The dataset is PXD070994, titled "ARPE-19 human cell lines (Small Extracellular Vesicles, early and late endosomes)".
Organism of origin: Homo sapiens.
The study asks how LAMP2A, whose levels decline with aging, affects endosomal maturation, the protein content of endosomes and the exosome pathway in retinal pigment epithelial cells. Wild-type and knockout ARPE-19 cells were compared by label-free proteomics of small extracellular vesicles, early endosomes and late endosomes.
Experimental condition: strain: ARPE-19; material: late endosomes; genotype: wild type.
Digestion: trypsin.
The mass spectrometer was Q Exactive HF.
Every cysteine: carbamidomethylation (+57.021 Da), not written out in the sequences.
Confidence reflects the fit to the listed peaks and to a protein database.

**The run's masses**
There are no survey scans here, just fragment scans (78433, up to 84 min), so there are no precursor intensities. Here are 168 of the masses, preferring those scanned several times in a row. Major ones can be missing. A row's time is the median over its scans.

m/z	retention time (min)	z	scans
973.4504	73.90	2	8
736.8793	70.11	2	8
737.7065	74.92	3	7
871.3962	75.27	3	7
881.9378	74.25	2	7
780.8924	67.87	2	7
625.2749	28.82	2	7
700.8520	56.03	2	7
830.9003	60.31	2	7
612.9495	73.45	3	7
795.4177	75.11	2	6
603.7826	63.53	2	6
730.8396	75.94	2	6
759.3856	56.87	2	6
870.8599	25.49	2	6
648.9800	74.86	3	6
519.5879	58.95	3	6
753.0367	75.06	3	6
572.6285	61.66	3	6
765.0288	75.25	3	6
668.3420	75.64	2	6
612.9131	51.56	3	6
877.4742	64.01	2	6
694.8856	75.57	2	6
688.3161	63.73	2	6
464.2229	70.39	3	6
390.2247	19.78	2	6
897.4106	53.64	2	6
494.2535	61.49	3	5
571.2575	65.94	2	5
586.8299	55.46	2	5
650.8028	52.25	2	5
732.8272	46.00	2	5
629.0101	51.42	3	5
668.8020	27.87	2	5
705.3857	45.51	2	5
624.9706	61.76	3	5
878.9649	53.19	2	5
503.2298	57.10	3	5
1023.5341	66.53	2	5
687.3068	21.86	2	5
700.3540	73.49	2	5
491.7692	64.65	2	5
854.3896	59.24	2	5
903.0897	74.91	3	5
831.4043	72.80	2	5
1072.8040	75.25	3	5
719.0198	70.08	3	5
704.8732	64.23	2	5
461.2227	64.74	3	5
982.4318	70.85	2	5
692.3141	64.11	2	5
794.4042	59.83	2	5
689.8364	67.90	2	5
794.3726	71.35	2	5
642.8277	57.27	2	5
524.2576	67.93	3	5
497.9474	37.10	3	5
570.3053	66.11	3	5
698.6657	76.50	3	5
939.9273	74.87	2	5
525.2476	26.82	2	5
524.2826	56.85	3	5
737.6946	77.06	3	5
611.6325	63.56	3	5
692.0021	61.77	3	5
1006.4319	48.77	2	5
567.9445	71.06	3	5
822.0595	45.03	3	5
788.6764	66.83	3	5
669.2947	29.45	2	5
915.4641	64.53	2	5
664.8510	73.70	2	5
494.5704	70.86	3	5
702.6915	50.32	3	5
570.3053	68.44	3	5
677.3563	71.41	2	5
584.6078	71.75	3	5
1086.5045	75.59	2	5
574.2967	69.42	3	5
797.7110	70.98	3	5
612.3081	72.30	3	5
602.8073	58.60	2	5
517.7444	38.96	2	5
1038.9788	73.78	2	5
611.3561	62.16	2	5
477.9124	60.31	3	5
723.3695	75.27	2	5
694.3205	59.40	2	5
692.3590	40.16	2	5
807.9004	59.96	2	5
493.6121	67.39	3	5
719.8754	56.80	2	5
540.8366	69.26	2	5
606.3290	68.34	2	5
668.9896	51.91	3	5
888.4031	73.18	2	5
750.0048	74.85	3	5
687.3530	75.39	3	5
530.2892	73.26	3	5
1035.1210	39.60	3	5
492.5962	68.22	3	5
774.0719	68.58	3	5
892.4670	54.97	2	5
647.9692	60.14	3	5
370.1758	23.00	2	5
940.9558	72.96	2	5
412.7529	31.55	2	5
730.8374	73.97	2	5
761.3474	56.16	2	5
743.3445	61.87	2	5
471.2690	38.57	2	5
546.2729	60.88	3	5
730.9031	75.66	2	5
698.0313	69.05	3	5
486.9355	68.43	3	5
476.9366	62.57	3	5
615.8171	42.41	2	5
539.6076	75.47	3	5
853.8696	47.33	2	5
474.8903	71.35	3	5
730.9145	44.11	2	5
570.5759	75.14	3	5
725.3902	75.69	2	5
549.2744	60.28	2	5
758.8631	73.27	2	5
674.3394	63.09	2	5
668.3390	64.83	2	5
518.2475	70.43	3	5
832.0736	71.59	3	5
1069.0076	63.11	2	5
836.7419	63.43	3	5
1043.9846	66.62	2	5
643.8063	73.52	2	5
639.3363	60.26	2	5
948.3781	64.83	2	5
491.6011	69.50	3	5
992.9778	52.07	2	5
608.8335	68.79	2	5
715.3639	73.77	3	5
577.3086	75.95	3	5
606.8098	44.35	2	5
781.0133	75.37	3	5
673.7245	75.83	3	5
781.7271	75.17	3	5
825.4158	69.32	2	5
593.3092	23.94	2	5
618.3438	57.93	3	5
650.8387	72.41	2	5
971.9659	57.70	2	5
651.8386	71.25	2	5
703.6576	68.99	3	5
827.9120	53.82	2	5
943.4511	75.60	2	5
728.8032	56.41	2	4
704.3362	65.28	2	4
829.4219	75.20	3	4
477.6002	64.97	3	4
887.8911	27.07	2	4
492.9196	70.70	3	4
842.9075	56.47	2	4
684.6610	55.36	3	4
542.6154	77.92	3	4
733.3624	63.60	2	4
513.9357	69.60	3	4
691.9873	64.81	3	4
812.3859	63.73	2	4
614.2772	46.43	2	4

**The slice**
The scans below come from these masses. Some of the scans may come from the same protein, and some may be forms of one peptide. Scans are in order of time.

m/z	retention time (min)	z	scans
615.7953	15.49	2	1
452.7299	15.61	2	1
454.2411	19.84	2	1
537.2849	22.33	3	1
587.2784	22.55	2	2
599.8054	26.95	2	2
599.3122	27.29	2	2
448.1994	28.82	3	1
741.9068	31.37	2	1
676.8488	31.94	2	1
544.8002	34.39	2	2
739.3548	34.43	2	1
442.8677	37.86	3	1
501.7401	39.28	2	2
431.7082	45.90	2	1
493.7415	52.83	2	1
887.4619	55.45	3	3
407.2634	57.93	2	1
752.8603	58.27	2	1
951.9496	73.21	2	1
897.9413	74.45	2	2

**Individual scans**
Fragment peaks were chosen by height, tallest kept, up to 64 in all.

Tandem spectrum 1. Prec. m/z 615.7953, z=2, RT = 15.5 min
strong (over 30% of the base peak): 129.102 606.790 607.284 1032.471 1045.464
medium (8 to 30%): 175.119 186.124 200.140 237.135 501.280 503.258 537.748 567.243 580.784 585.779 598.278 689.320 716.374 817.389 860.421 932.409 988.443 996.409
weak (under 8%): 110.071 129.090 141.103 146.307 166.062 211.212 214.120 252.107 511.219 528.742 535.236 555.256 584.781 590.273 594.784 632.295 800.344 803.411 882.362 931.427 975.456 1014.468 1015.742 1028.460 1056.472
Matched peaks: 175.119: y_1; 503.258: y_5; 632.295: y_6; 689.320: y_7; 817.389: y_8; 931.427: y_9; 988.443: y_10; 1045.464: y_11; 186.124: b_2; 1056.472: b_12; 528.742: b_12++; 800.344: y_8-NH3; 606.790: prec-H2O++; 607.284: prec-NH3++
Best candidate: GKGGNQGEGAAER 99%
From: Acyl-CoA 6-desaturase (FADS2, O95864)

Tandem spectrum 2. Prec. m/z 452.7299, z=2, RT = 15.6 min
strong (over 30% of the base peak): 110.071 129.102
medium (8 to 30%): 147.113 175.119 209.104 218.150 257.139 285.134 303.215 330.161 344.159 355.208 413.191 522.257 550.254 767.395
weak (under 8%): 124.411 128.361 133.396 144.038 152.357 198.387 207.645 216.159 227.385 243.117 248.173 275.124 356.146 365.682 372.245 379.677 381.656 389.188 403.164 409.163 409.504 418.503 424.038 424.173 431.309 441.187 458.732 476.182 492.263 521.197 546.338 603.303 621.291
Matched peaks: 147.113: y_1; 218.150: y_2; 355.208: y_3; 492.263: y_4; 767.395: y_6; 285.134: b_2; 413.191: b_3; 550.254: b_4; 344.159: b_5++; 379.677: b_6++; 129.102: y_1-H2O; 603.303: y_5-NH3; 257.139: a_2; 522.257: a_4; 209.104: int HA; 275.124: int HH; 110.071: immonium H
Best candidate: HFQHHAK 99%
From: Acyl-CoA 6-desaturase (FADS2, O95864) (or a close relative)

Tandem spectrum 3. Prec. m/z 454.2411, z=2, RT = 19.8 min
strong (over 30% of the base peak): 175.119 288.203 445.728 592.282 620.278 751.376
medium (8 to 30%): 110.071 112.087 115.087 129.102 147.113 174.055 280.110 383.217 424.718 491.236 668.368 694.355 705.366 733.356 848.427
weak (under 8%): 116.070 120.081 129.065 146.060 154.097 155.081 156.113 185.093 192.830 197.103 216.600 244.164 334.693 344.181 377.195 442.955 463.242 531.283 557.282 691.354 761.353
Matched peaks: 175.119: y_1; 288.203: y_2; 531.283: y_4; 694.355: y_5; 751.376: y_6; 377.195: b_3; 491.236: b_4; 620.278: b_5; 733.356: b_6; 197.103: b_2-NH3; 463.242: a_4; 592.282: a_5; 705.366: a_6; 445.728: prec-NH3++; 112.087: immonium R-NH3
Best candidate: RGYNEIR 99%
From: Receptor-type tyrosine-protein phosphatase kappa (PTPRK, Q15262)

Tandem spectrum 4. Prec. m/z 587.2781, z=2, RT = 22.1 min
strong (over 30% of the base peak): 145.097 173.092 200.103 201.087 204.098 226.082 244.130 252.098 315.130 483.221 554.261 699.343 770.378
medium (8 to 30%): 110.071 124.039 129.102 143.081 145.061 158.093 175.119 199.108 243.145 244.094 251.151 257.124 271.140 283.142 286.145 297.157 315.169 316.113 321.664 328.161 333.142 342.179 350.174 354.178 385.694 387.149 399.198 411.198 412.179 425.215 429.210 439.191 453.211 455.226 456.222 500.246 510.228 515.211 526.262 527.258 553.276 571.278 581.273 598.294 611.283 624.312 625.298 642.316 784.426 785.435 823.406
Matched peaks: 204.098: y_2; 333.142: y_3; 173.092: b_2; 244.130: b_3; 315.169: b_4; 429.210: b_5; 500.246: b_6; 571.278: b_7; 642.316: b_8; 699.343: b_9; 770.378: b_10; 315.130: y_3-H2O; 316.113: y_3-NH3; 387.149: y_4-NH3; 515.211: y_6-NH3; 297.157: b_4-H2O; 411.198: b_5-H2O; 412.179: b_5-NH3; 483.221: b_6-NH3; 553.276: b_7-H2O; 554.261: b_7-NH3; 624.312: b_8-H2O; 625.298: b_8-NH3; 823.406: b_11-H2O; 145.097: a_2; 143.081: int AA; 200.103: int AAG; 201.087: int AE; 226.082: int EN-H2O; 244.094: int EN; 257.124: int AAN; 271.140: int AAAG; 328.161: int AAAN
Best candidate: TAAANAAAGAAENA 99%
From: Secretory carrier-associated membrane protein 3 (SCAMP3, O14828)

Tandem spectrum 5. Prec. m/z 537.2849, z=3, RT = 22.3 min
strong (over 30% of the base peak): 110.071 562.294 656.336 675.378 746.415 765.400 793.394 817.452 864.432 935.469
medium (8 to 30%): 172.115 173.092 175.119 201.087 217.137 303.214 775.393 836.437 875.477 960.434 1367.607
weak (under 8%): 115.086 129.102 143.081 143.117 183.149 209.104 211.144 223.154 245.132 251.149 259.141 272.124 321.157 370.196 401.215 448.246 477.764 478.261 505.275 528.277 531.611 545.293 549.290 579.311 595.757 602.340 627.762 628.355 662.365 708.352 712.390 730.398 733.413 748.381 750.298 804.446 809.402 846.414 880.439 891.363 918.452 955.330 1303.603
Matched peaks: 175.119: y_1; 448.246: y_4; 505.275: y_5; 562.294: y_6; 675.378: y_7; 746.415: y_8; 817.452: y_9; 477.764: y_10++; 528.277: b_4; 656.336: b_5; 793.394: b_6; 864.432: b_7; 935.469: b_8; 259.141: y_2-NH3; 846.414: b_7-H2O; 765.400: a_6; 836.437: a_7; 531.611: prec-NH3+++; 115.086: int AA-CO; 143.081: int AA; 173.092: int TA; 209.104: int HA; 110.071: immonium H
Best candidate: ERELQHAALGGTATR 99%
From: Secretory carrier-associated membrane protein 3 (SCAMP3, O14828)

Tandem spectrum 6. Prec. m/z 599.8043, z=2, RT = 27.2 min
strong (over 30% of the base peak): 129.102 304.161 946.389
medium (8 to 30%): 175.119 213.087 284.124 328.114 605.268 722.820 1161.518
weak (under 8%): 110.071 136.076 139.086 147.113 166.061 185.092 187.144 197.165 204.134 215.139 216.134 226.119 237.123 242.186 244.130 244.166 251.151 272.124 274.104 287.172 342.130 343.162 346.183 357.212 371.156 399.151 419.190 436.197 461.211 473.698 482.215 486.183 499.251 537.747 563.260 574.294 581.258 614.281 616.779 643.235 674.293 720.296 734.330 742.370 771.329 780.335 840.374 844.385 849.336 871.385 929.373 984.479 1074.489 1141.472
Matched peaks: 175.119: y_1; 346.183: y_4; 461.211: y_5; 574.294: y_6; 734.330: y_7; 871.385: y_8; 436.197: y_8++; 215.139: b_2; 187.144: a_2; 110.071: immonium H
Best candidate: TIIHCLN[Deamidated]GGGR 90%
From: Receptor-type tyrosine-protein phosphatase kappa (PTPRK, Q15262)

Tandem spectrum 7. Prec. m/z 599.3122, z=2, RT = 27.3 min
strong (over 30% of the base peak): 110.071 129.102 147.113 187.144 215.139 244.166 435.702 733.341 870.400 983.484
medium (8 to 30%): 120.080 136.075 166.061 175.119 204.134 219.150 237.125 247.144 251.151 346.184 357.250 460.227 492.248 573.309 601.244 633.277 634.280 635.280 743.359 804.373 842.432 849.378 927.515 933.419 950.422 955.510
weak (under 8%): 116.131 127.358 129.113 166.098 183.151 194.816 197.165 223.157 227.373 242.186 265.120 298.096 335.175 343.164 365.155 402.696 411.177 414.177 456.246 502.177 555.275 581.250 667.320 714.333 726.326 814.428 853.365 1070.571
Against scan 6, the neutral mass is about 0.98 Da lighter. The peaks in common include that scan's b_2, y_1 and y_4. Shifted by that mass, divided by the ion's charge: scan 6's y_5 to 460.227, y_6 to 573.309, y_7 to 733.341, y_8 to 870.400, y_8++ to 435.702.
Matched peaks: 175.119: y_1; 346.184: y_4; 460.227: y_5; 573.309: y_6; 733.341: y_7; 870.400: y_8; 435.702: y_8++; 983.484: y_9; 492.248: y_9++; 215.139: b_2; 853.365: y_8-NH3; 187.144: a_2; 110.071: immonium H; 129.113: immonium R
Best candidate: TIIHCLNGGGR 99%
From: Receptor-type tyrosine-protein phosphatase kappa (PTPRK, Q15262)
Likely interfering peptide: KLEENEVIPK, charge 2, m/z 599.84; its peaks: 147.113: y_1; 242.186: b_2; 244.166: y_2; 357.250: y_3; 743.359: b_6; 842.432: b_7; 955.510: b_8; 1070.571: y_9

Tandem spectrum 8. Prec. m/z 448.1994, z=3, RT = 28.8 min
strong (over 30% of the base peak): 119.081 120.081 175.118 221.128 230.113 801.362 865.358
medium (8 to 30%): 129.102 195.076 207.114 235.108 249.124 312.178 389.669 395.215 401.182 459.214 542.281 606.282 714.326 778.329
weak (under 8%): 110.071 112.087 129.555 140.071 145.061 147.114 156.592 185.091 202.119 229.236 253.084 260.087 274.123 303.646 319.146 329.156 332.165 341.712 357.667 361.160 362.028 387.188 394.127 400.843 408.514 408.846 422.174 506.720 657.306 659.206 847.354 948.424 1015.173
Matched peaks: 175.118: y_1; 312.178: y_2; 156.592: y_2++; 459.214: y_3; 606.282: y_4; 303.646: y_4++; 361.160: y_5++; 778.329: y_6; 389.669: y_6++; 865.358: y_7; 506.720: y_8++; 230.113: b_2; 395.215: y_3-CH4SO; 542.281: y_4-CH4SO; 657.306: y_5-CH4SO; 357.667: y_6-CH4SO++; 801.362: y_7-CH4SO; 847.354: y_7-H2O; 202.119: a_2; 145.061: int SG; 207.114: int FS-CO; 221.128: int TF-CO; 235.108: int FS; 249.124: int TF; 260.087: int SGD; 110.071: immonium H; 112.087: immonium R-NH3; 120.081: immonium F
Best candidate: TQTFSGDFM[Oxidation]HR 99%
From: Transmembrane protein 87A (TMEM87A, Q8NBN3)

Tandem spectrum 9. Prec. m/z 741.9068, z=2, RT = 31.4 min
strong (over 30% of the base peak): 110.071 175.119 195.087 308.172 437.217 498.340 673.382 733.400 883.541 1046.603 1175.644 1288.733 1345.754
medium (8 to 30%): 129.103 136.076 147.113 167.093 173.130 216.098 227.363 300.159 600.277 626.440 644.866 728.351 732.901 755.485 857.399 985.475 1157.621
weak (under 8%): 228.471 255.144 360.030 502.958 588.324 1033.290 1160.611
Matched peaks: 175.119: y_1; 498.340: y_4; 626.440: y_5; 755.485: y_6; 883.541: y_7; 1046.603: y_8; 1175.644: y_9; 588.324: y_9++; 1288.733: y_10; 644.866: y_10++; 1345.754: y_11; 673.382: y_11++; 195.087: b_2; 308.172: b_3; 437.217: b_4; 600.277: b_5; 985.475: b_8; 1157.621: y_9-H2O; 167.093: a_2; 732.901: prec-H2O++; 733.400: prec-NH3++; 110.071: immonium H; 136.076: immonium Y
Best candidate: HGIEYQEKPLLR 99%
From: Acyl-CoA 6-desaturase (FADS2, O95864)

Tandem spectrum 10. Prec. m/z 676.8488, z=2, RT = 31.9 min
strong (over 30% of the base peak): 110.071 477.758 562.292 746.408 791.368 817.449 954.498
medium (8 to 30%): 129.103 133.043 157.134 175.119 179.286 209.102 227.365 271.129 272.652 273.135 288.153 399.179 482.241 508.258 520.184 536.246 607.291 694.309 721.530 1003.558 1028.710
Compared with scan 5, this peptide measures about 257.15 Da lighter. Shared peaks include that scan's y_1, y_6, y_8, y_9 and y_10++. Moved by the same mass: that scan's b_4 to 271.129 (b_2 here), b_6 to 536.246 (b_4 here), b_7 to 607.291 (b_5 here).
Matched peaks: 175.119: y_1; 562.292: y_6; 746.408: y_8; 817.449: y_9; 954.498: y_10; 477.758: y_10++; 271.129: b_2; 536.246: b_4; 607.291: b_5; 273.135: y_6-NH3++; 209.102: int HA; 110.071: immonium H
Best candidate: [Formyl]-ELQHAALGGTATR 85%
From: Secretory carrier-associated membrane protein 3 (SCAMP3, O14828)

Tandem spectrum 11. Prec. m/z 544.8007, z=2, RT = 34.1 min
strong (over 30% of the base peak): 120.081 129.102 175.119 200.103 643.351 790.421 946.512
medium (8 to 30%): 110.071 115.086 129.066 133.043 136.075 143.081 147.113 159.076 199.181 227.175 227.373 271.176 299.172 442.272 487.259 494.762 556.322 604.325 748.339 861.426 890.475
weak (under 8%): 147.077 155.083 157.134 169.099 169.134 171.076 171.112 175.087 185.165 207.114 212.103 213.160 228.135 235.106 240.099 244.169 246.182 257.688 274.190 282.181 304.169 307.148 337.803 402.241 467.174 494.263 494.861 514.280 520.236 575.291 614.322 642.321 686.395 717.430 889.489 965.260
Matched peaks: 175.119: y_1; 274.190: y_2; 442.272: y_4; 556.322: y_5; 643.351: y_6; 790.421: y_7; 889.489: y_8; 946.512: y_9; 143.081: b_2; 200.103: b_3; 299.172: b_4; 115.086: a_2; 271.176: a_4; 129.066: int AG; 169.099: int PA; 171.112: int AV; 207.114: int FS-CO; 212.103: int NP; 228.135: int AGV; 235.106: int FS; 120.081: immonium F
Best candidate: AAGVFSNPAVR 90%
From: Secretory carrier-associated membrane protein 3 (SCAMP3, O14828)

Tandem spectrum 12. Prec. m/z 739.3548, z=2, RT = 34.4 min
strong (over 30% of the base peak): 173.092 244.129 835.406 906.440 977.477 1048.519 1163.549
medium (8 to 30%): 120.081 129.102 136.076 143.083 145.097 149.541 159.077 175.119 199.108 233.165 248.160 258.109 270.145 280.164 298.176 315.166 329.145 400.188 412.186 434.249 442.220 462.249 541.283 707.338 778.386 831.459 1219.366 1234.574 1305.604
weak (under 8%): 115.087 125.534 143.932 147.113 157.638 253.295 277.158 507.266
Relative to scan 4, the neutral mass is about 304.15 Da heavier. Recurring here: that scan's b_2, b_3 and b_4.
Matched peaks: 175.119: y_1; 507.266: y_4; 707.338: y_6; 778.386: y_7; 835.406: y_8; 906.440: y_9; 977.477: y_10; 1048.519: y_11; 1163.549: y_12; 1234.574: y_13; 1305.604: y_14; 173.092: b_2; 244.129: b_3; 315.166: b_4; 412.186: b_5-H2O; 145.097: a_2; 115.087: int AA-CO; 143.083: int AA; 258.109: int AAN[Deamidated]; 329.145: int AAAN[Deamidated]; 120.081: immonium F
Best candidate: TAAAN[Deamidated]AAAGAAENAFR 99%
From: Secretory carrier-associated membrane protein 3 (SCAMP3, O14828)

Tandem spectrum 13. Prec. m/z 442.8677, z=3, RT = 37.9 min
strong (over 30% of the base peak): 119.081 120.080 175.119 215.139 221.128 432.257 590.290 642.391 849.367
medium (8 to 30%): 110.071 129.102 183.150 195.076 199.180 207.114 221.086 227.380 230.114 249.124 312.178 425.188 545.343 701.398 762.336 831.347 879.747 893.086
Against scan 8, the neutral mass is about 16.00 Da lighter. The peaks in common include scan 8's b_2, y_1 and y_2. Shifted by that mass: that scan's y_4 to 590.290, y_6 to 762.336, y_7 to 849.367.
Matched peaks: 175.119: y_1; 312.178: y_2; 590.290: y_4; 762.336: y_6; 849.367: y_7; 425.188: y_7++; 230.114: b_2; 221.128: int TF-CO; 249.124: int TF; 110.071: immonium H; 120.080: immonium F
Best candidate: TQTFSGDFMHR 99%
From: Transmembrane protein 87A (TMEM87A, Q8NBN3)

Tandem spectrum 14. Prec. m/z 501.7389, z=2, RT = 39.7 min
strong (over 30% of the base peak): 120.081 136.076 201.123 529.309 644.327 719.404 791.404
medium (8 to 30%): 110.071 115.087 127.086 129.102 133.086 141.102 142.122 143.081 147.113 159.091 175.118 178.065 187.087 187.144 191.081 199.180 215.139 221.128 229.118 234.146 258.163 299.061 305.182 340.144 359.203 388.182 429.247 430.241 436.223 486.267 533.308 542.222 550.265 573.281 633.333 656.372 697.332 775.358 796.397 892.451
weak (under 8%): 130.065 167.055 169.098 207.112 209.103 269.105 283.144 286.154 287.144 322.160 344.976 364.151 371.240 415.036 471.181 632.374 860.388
Matched peaks: 175.118: y_1; 550.265: y_4; 697.332: y_5; 860.388: y_6; 143.081: b_2; 371.240: y_3-CH4SO; 486.267: y_4-CH4SO; 633.333: y_5-CH4SO; 796.397: y_6-CH4SO; 115.087: a_2; 120.081: immonium F; 136.076: immonium Y
Best candidate: AAYFDM[Oxidation]IR 99%
From: Receptor-type tyrosine-protein phosphatase kappa (PTPRK, Q15262)

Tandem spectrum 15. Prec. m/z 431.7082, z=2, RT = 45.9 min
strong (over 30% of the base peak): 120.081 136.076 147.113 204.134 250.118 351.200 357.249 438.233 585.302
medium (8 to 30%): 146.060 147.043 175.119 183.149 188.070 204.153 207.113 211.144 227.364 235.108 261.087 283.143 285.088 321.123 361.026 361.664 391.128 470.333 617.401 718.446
Matched peaks: 147.113: y_1; 204.134: y_2; 351.200: y_3; 438.233: y_4; 585.302: y_5; 261.087: b_2-NH3; 250.118: a_2; 207.113: int FS-CO; 235.108: int FS; 120.081: immonium F; 136.076: immonium Y
Best candidate: NYFSFGK 99%
From: Transmembrane protein 87A (TMEM87A, Q8NBN3)
Likely interfering peptide: GSTFLPLK, charge 2, m/z 431.76; its peaks: 357.249: y_3; 470.333: y_4; 617.401: y_5; 718.446: y_6

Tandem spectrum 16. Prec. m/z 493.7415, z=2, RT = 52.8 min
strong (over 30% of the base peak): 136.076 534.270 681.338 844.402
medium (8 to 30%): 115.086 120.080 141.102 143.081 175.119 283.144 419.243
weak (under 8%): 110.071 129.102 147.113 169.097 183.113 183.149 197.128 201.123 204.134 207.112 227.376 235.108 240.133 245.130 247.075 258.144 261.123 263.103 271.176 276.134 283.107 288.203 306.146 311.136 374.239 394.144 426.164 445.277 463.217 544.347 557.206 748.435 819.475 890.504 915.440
Relative to scan 14, the neutral mass is about 15.99 Da lighter. Recurring here: that scan's b_2 and y_1. Moved by the same mass: scan 14's y_4 to 534.270, y_5 to 681.338, y_6 to 844.402.
Matched peaks: 175.119: y_1; 288.203: y_2; 419.243: y_3; 534.270: y_4; 681.338: y_5; 844.402: y_6; 915.440: y_7; 143.081: b_2; 306.146: b_3; 271.176: y_2-NH3; 115.086: a_2; 207.112: int AY-CO; 235.108: int AY; 245.130: int MI; 247.075: int DM; 263.103: int FD; 283.144: int YF-CO; 311.136: int YF; 394.144: int FDM; 426.164: int YFD; 557.206: int YFDM; 120.080: immonium F; 136.076: immonium Y
Best candidate: AAYFDMIR 99%
From: Receptor-type tyrosine-protein phosphatase kappa (PTPRK, Q15262)

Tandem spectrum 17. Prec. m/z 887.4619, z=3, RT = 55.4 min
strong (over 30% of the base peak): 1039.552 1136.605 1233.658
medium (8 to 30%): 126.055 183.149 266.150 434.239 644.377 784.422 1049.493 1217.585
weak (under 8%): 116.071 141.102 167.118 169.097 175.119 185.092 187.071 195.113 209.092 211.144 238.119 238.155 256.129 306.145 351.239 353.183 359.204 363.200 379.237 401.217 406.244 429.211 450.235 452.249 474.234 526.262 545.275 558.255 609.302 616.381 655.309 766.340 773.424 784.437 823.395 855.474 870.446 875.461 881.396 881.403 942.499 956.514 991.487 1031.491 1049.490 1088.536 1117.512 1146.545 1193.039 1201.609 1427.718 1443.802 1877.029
Matched peaks: 175.119: y_1; 359.204: y_3; 784.437: y_7; 855.474: y_8; 942.499: y_9; 1039.552: y_10; 1136.605: y_11; 1233.658: y_12; 1443.802: y_14; 1877.029: y_19; 655.309: b_6; 881.403: b_8; 1049.493: b_10; 1146.545: b_11; 1217.585: b_12; 1427.718: b_14; 209.092: b_2-H2O; 306.145: b_3-H2O; 474.234: b_5-H2O; 766.340: b_7-H2O; 1031.491: b_10-H2O; 141.102: int PA-CO; 167.118: int PP-CO; 169.097: int PA; 183.149: int PL-CO; 185.092: int PS; 195.113: int PP; 211.144: int PL; 238.119: int PSA-H2O; 256.129: int PSA; 266.150: int PPA; 353.183: int PPSA; 363.200: int PPPA; 379.237: int PAPL; 429.211: int PPAY; 434.239: int PPAPA; 450.235: int PPPSA; 526.262: int PPPAY; 558.255: int PPAYE
Best candidate: EPPPAYEPPAPAPLPPPSAPSLQPSR 99%
From: Secretory carrier-associated membrane protein 3 (SCAMP3, O14828)

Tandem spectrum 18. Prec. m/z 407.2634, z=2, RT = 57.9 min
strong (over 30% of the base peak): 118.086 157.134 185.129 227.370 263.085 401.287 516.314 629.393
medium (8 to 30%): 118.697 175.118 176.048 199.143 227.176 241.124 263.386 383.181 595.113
Matched peaks: 175.118: y_1; 401.287: y_3; 516.314: y_4; 629.393: y_5; 185.129: b_2; 157.134: a_2; 227.176: int LL
Best candidate: ALLDIIR 80%
From: Acyl-CoA 6-desaturase (FADS2, O95864) (or a close relative), if the peptide is right

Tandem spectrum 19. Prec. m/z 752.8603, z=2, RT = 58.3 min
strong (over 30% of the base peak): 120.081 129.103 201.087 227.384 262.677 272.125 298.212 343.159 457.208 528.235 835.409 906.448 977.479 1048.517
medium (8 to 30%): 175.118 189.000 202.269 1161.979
Relative to scan 12, this peptide measures about 27.01 Da heavier. The peaks in common include that scan's y_1, y_8, y_9, y_10 and y_11.
Matched peaks: 175.118: y_1; 835.409: y_8; 906.448: y_9; 977.479: y_10; 1048.517: y_11; 201.087: b_2; 272.125: b_3; 343.159: b_4; 457.208: b_5; 528.235: b_6; 120.081: immonium F
Best candidate: [Formyl]-TAAANAAAGAAENAFR 85%
From: Secretory carrier-associated membrane protein 3 (SCAMP3, O14828)

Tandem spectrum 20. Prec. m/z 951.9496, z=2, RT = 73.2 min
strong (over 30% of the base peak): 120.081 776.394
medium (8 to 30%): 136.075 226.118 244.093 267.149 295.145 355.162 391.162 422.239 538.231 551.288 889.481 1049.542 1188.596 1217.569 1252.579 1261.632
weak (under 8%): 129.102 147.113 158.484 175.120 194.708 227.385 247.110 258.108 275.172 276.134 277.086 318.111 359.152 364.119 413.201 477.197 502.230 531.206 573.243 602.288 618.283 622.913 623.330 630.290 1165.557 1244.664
Matched peaks: 147.113: y_1; 275.172: y_2; 422.239: y_3; 551.288: y_4; 776.394: y_6; 889.481: y_7; 1165.557: y_9; 1252.579: y_10; 295.145: b_2; 538.231: b_4; 129.102: y_1-H2O; 1188.596: y_10-CH4SO; 618.283: y_10-NH3++; 267.149: a_2; 226.118: int PQ; 244.093: int QD; 258.108: int QE; 276.134: int FQ; 277.086: int M[Oxidation]E; 355.162: int PQE; 364.119: int SM[Oxidation]E; 391.162: int FQD; 502.230: int PQEF; 630.290: int PQEFQ; 120.081: immonium F
Best candidate: FFQDISM[Oxidation]EIPQEFQK 99%
From: Secretory carrier-associated membrane protein 3 (SCAMP3, O14828)

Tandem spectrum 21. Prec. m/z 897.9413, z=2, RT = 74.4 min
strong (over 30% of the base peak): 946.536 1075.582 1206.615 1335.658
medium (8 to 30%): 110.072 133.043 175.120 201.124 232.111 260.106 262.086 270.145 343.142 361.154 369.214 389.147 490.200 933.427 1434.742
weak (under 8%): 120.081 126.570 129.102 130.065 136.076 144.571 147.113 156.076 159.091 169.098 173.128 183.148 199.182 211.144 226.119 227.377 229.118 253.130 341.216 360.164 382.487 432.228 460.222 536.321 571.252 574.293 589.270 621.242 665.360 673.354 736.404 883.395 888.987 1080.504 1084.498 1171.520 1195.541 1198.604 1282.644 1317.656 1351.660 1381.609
Matched peaks: 175.120: y_1; 536.321: y_4; 665.360: y_5; 736.404: y_6; 946.536: y_8; 1075.582: y_9; 1206.615: y_10; 1335.658: y_11; 1434.742: y_12; 201.124: b_2; 361.154: b_3; 460.222: b_4; 589.270: b_5; 1317.656: y_11-H2O; 343.142: b_3-H2O; 571.252: b_5-H2O; 173.128: a_2; 432.228: a_4; 183.148: int PL-CO; 211.144: int PL; 229.118: int VE; 232.111: int CV-CO; 260.106: int CV; 262.086: int TC; 389.147: int CVE; 490.200: int TCVE; 574.293: int PLAEY; 673.354: int PLAEYV; 133.043: immonium C(cam); 136.076: immonium Y
Best candidate: VTCVEMEPLAEYVVR 99%
From: Receptor-type tyrosine-protein phosphatase kappa (PTPRK, Q15262)

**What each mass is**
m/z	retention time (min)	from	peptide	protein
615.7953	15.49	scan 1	GKGGNQGEGAAER	FADS2
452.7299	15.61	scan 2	HFQHHAK	FADS2 (or a close relative)
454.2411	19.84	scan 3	RGYNEIR	PTPRK
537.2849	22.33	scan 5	ERELQHAALGGTATR	SCAMP3
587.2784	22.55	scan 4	TAAANAAAGAAENA	SCAMP3
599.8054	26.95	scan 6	TIIHCLN[Deamidated]GGGR	PTPRK
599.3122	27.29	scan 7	TIIHCLNGGGR	PTPRK
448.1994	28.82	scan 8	TQTFSGDFM[Oxidation]HR	TMEM87A
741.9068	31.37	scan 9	HGIEYQEKPLLR	FADS2
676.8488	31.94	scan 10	[Formyl]-ELQHAALGGTATR	SCAMP3
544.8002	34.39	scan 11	AAGVFSNPAVR	SCAMP3
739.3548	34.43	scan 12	TAAAN[Deamidated]AAAGAAENAFR	SCAMP3
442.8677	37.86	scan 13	TQTFSGDFMHR	TMEM87A
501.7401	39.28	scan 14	AAYFDM[Oxidation]IR	PTPRK
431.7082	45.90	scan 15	NYFSFGK	TMEM87A
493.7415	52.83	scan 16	AAYFDMIR	PTPRK
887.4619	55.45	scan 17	EPPPAYEPPAPAPLPPPSAPSLQPSR	SCAMP3
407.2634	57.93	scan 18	ALLDIIR (uncertain)	FADS2 (or a close relative), if the peptide is right
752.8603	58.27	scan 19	[Formyl]-TAAANAAAGAAENAFR	SCAMP3
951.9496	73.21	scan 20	FFQDISM[Oxidation]EIPQEFQK	SCAMP3
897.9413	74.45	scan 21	VTCVEMEPLAEYVVR	PTPRK

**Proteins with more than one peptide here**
- Scans 1, 2 and 9: 3 peptides of Acyl-CoA 6-desaturase (FADS2, O95864). These scans cover residues 2-14, 217-223 and 410-421 of its 444 residues. 1 of the peptides could also come from a close relative. Scan 18 may belong here too.
- Scans 3, 6, 7, 14, 16 and 21: 4 peptides of Receptor-type tyrosine-protein phosphatase kappa (PTPRK, Q15262). These scans cover residues 1011-1025, 1032-1038, 1156-1163 and 1372-1382 of its 1439 residues.
- Scans 4, 5, 10, 11, 12, 17, 19 and 20: 7 peptides of Secretory carrier-associated membrane protein 3 (SCAMP3, O14828). These scans cover residues 48-73, 117-131, 148-162 and 319-345 of its 347 residues.
- Scans 8, 13 and 15: 2 peptides of Transmembrane protein 87A (TMEM87A, Q8NBN3). These scans cover residues 51-57 and 134-144 of its 555 residues.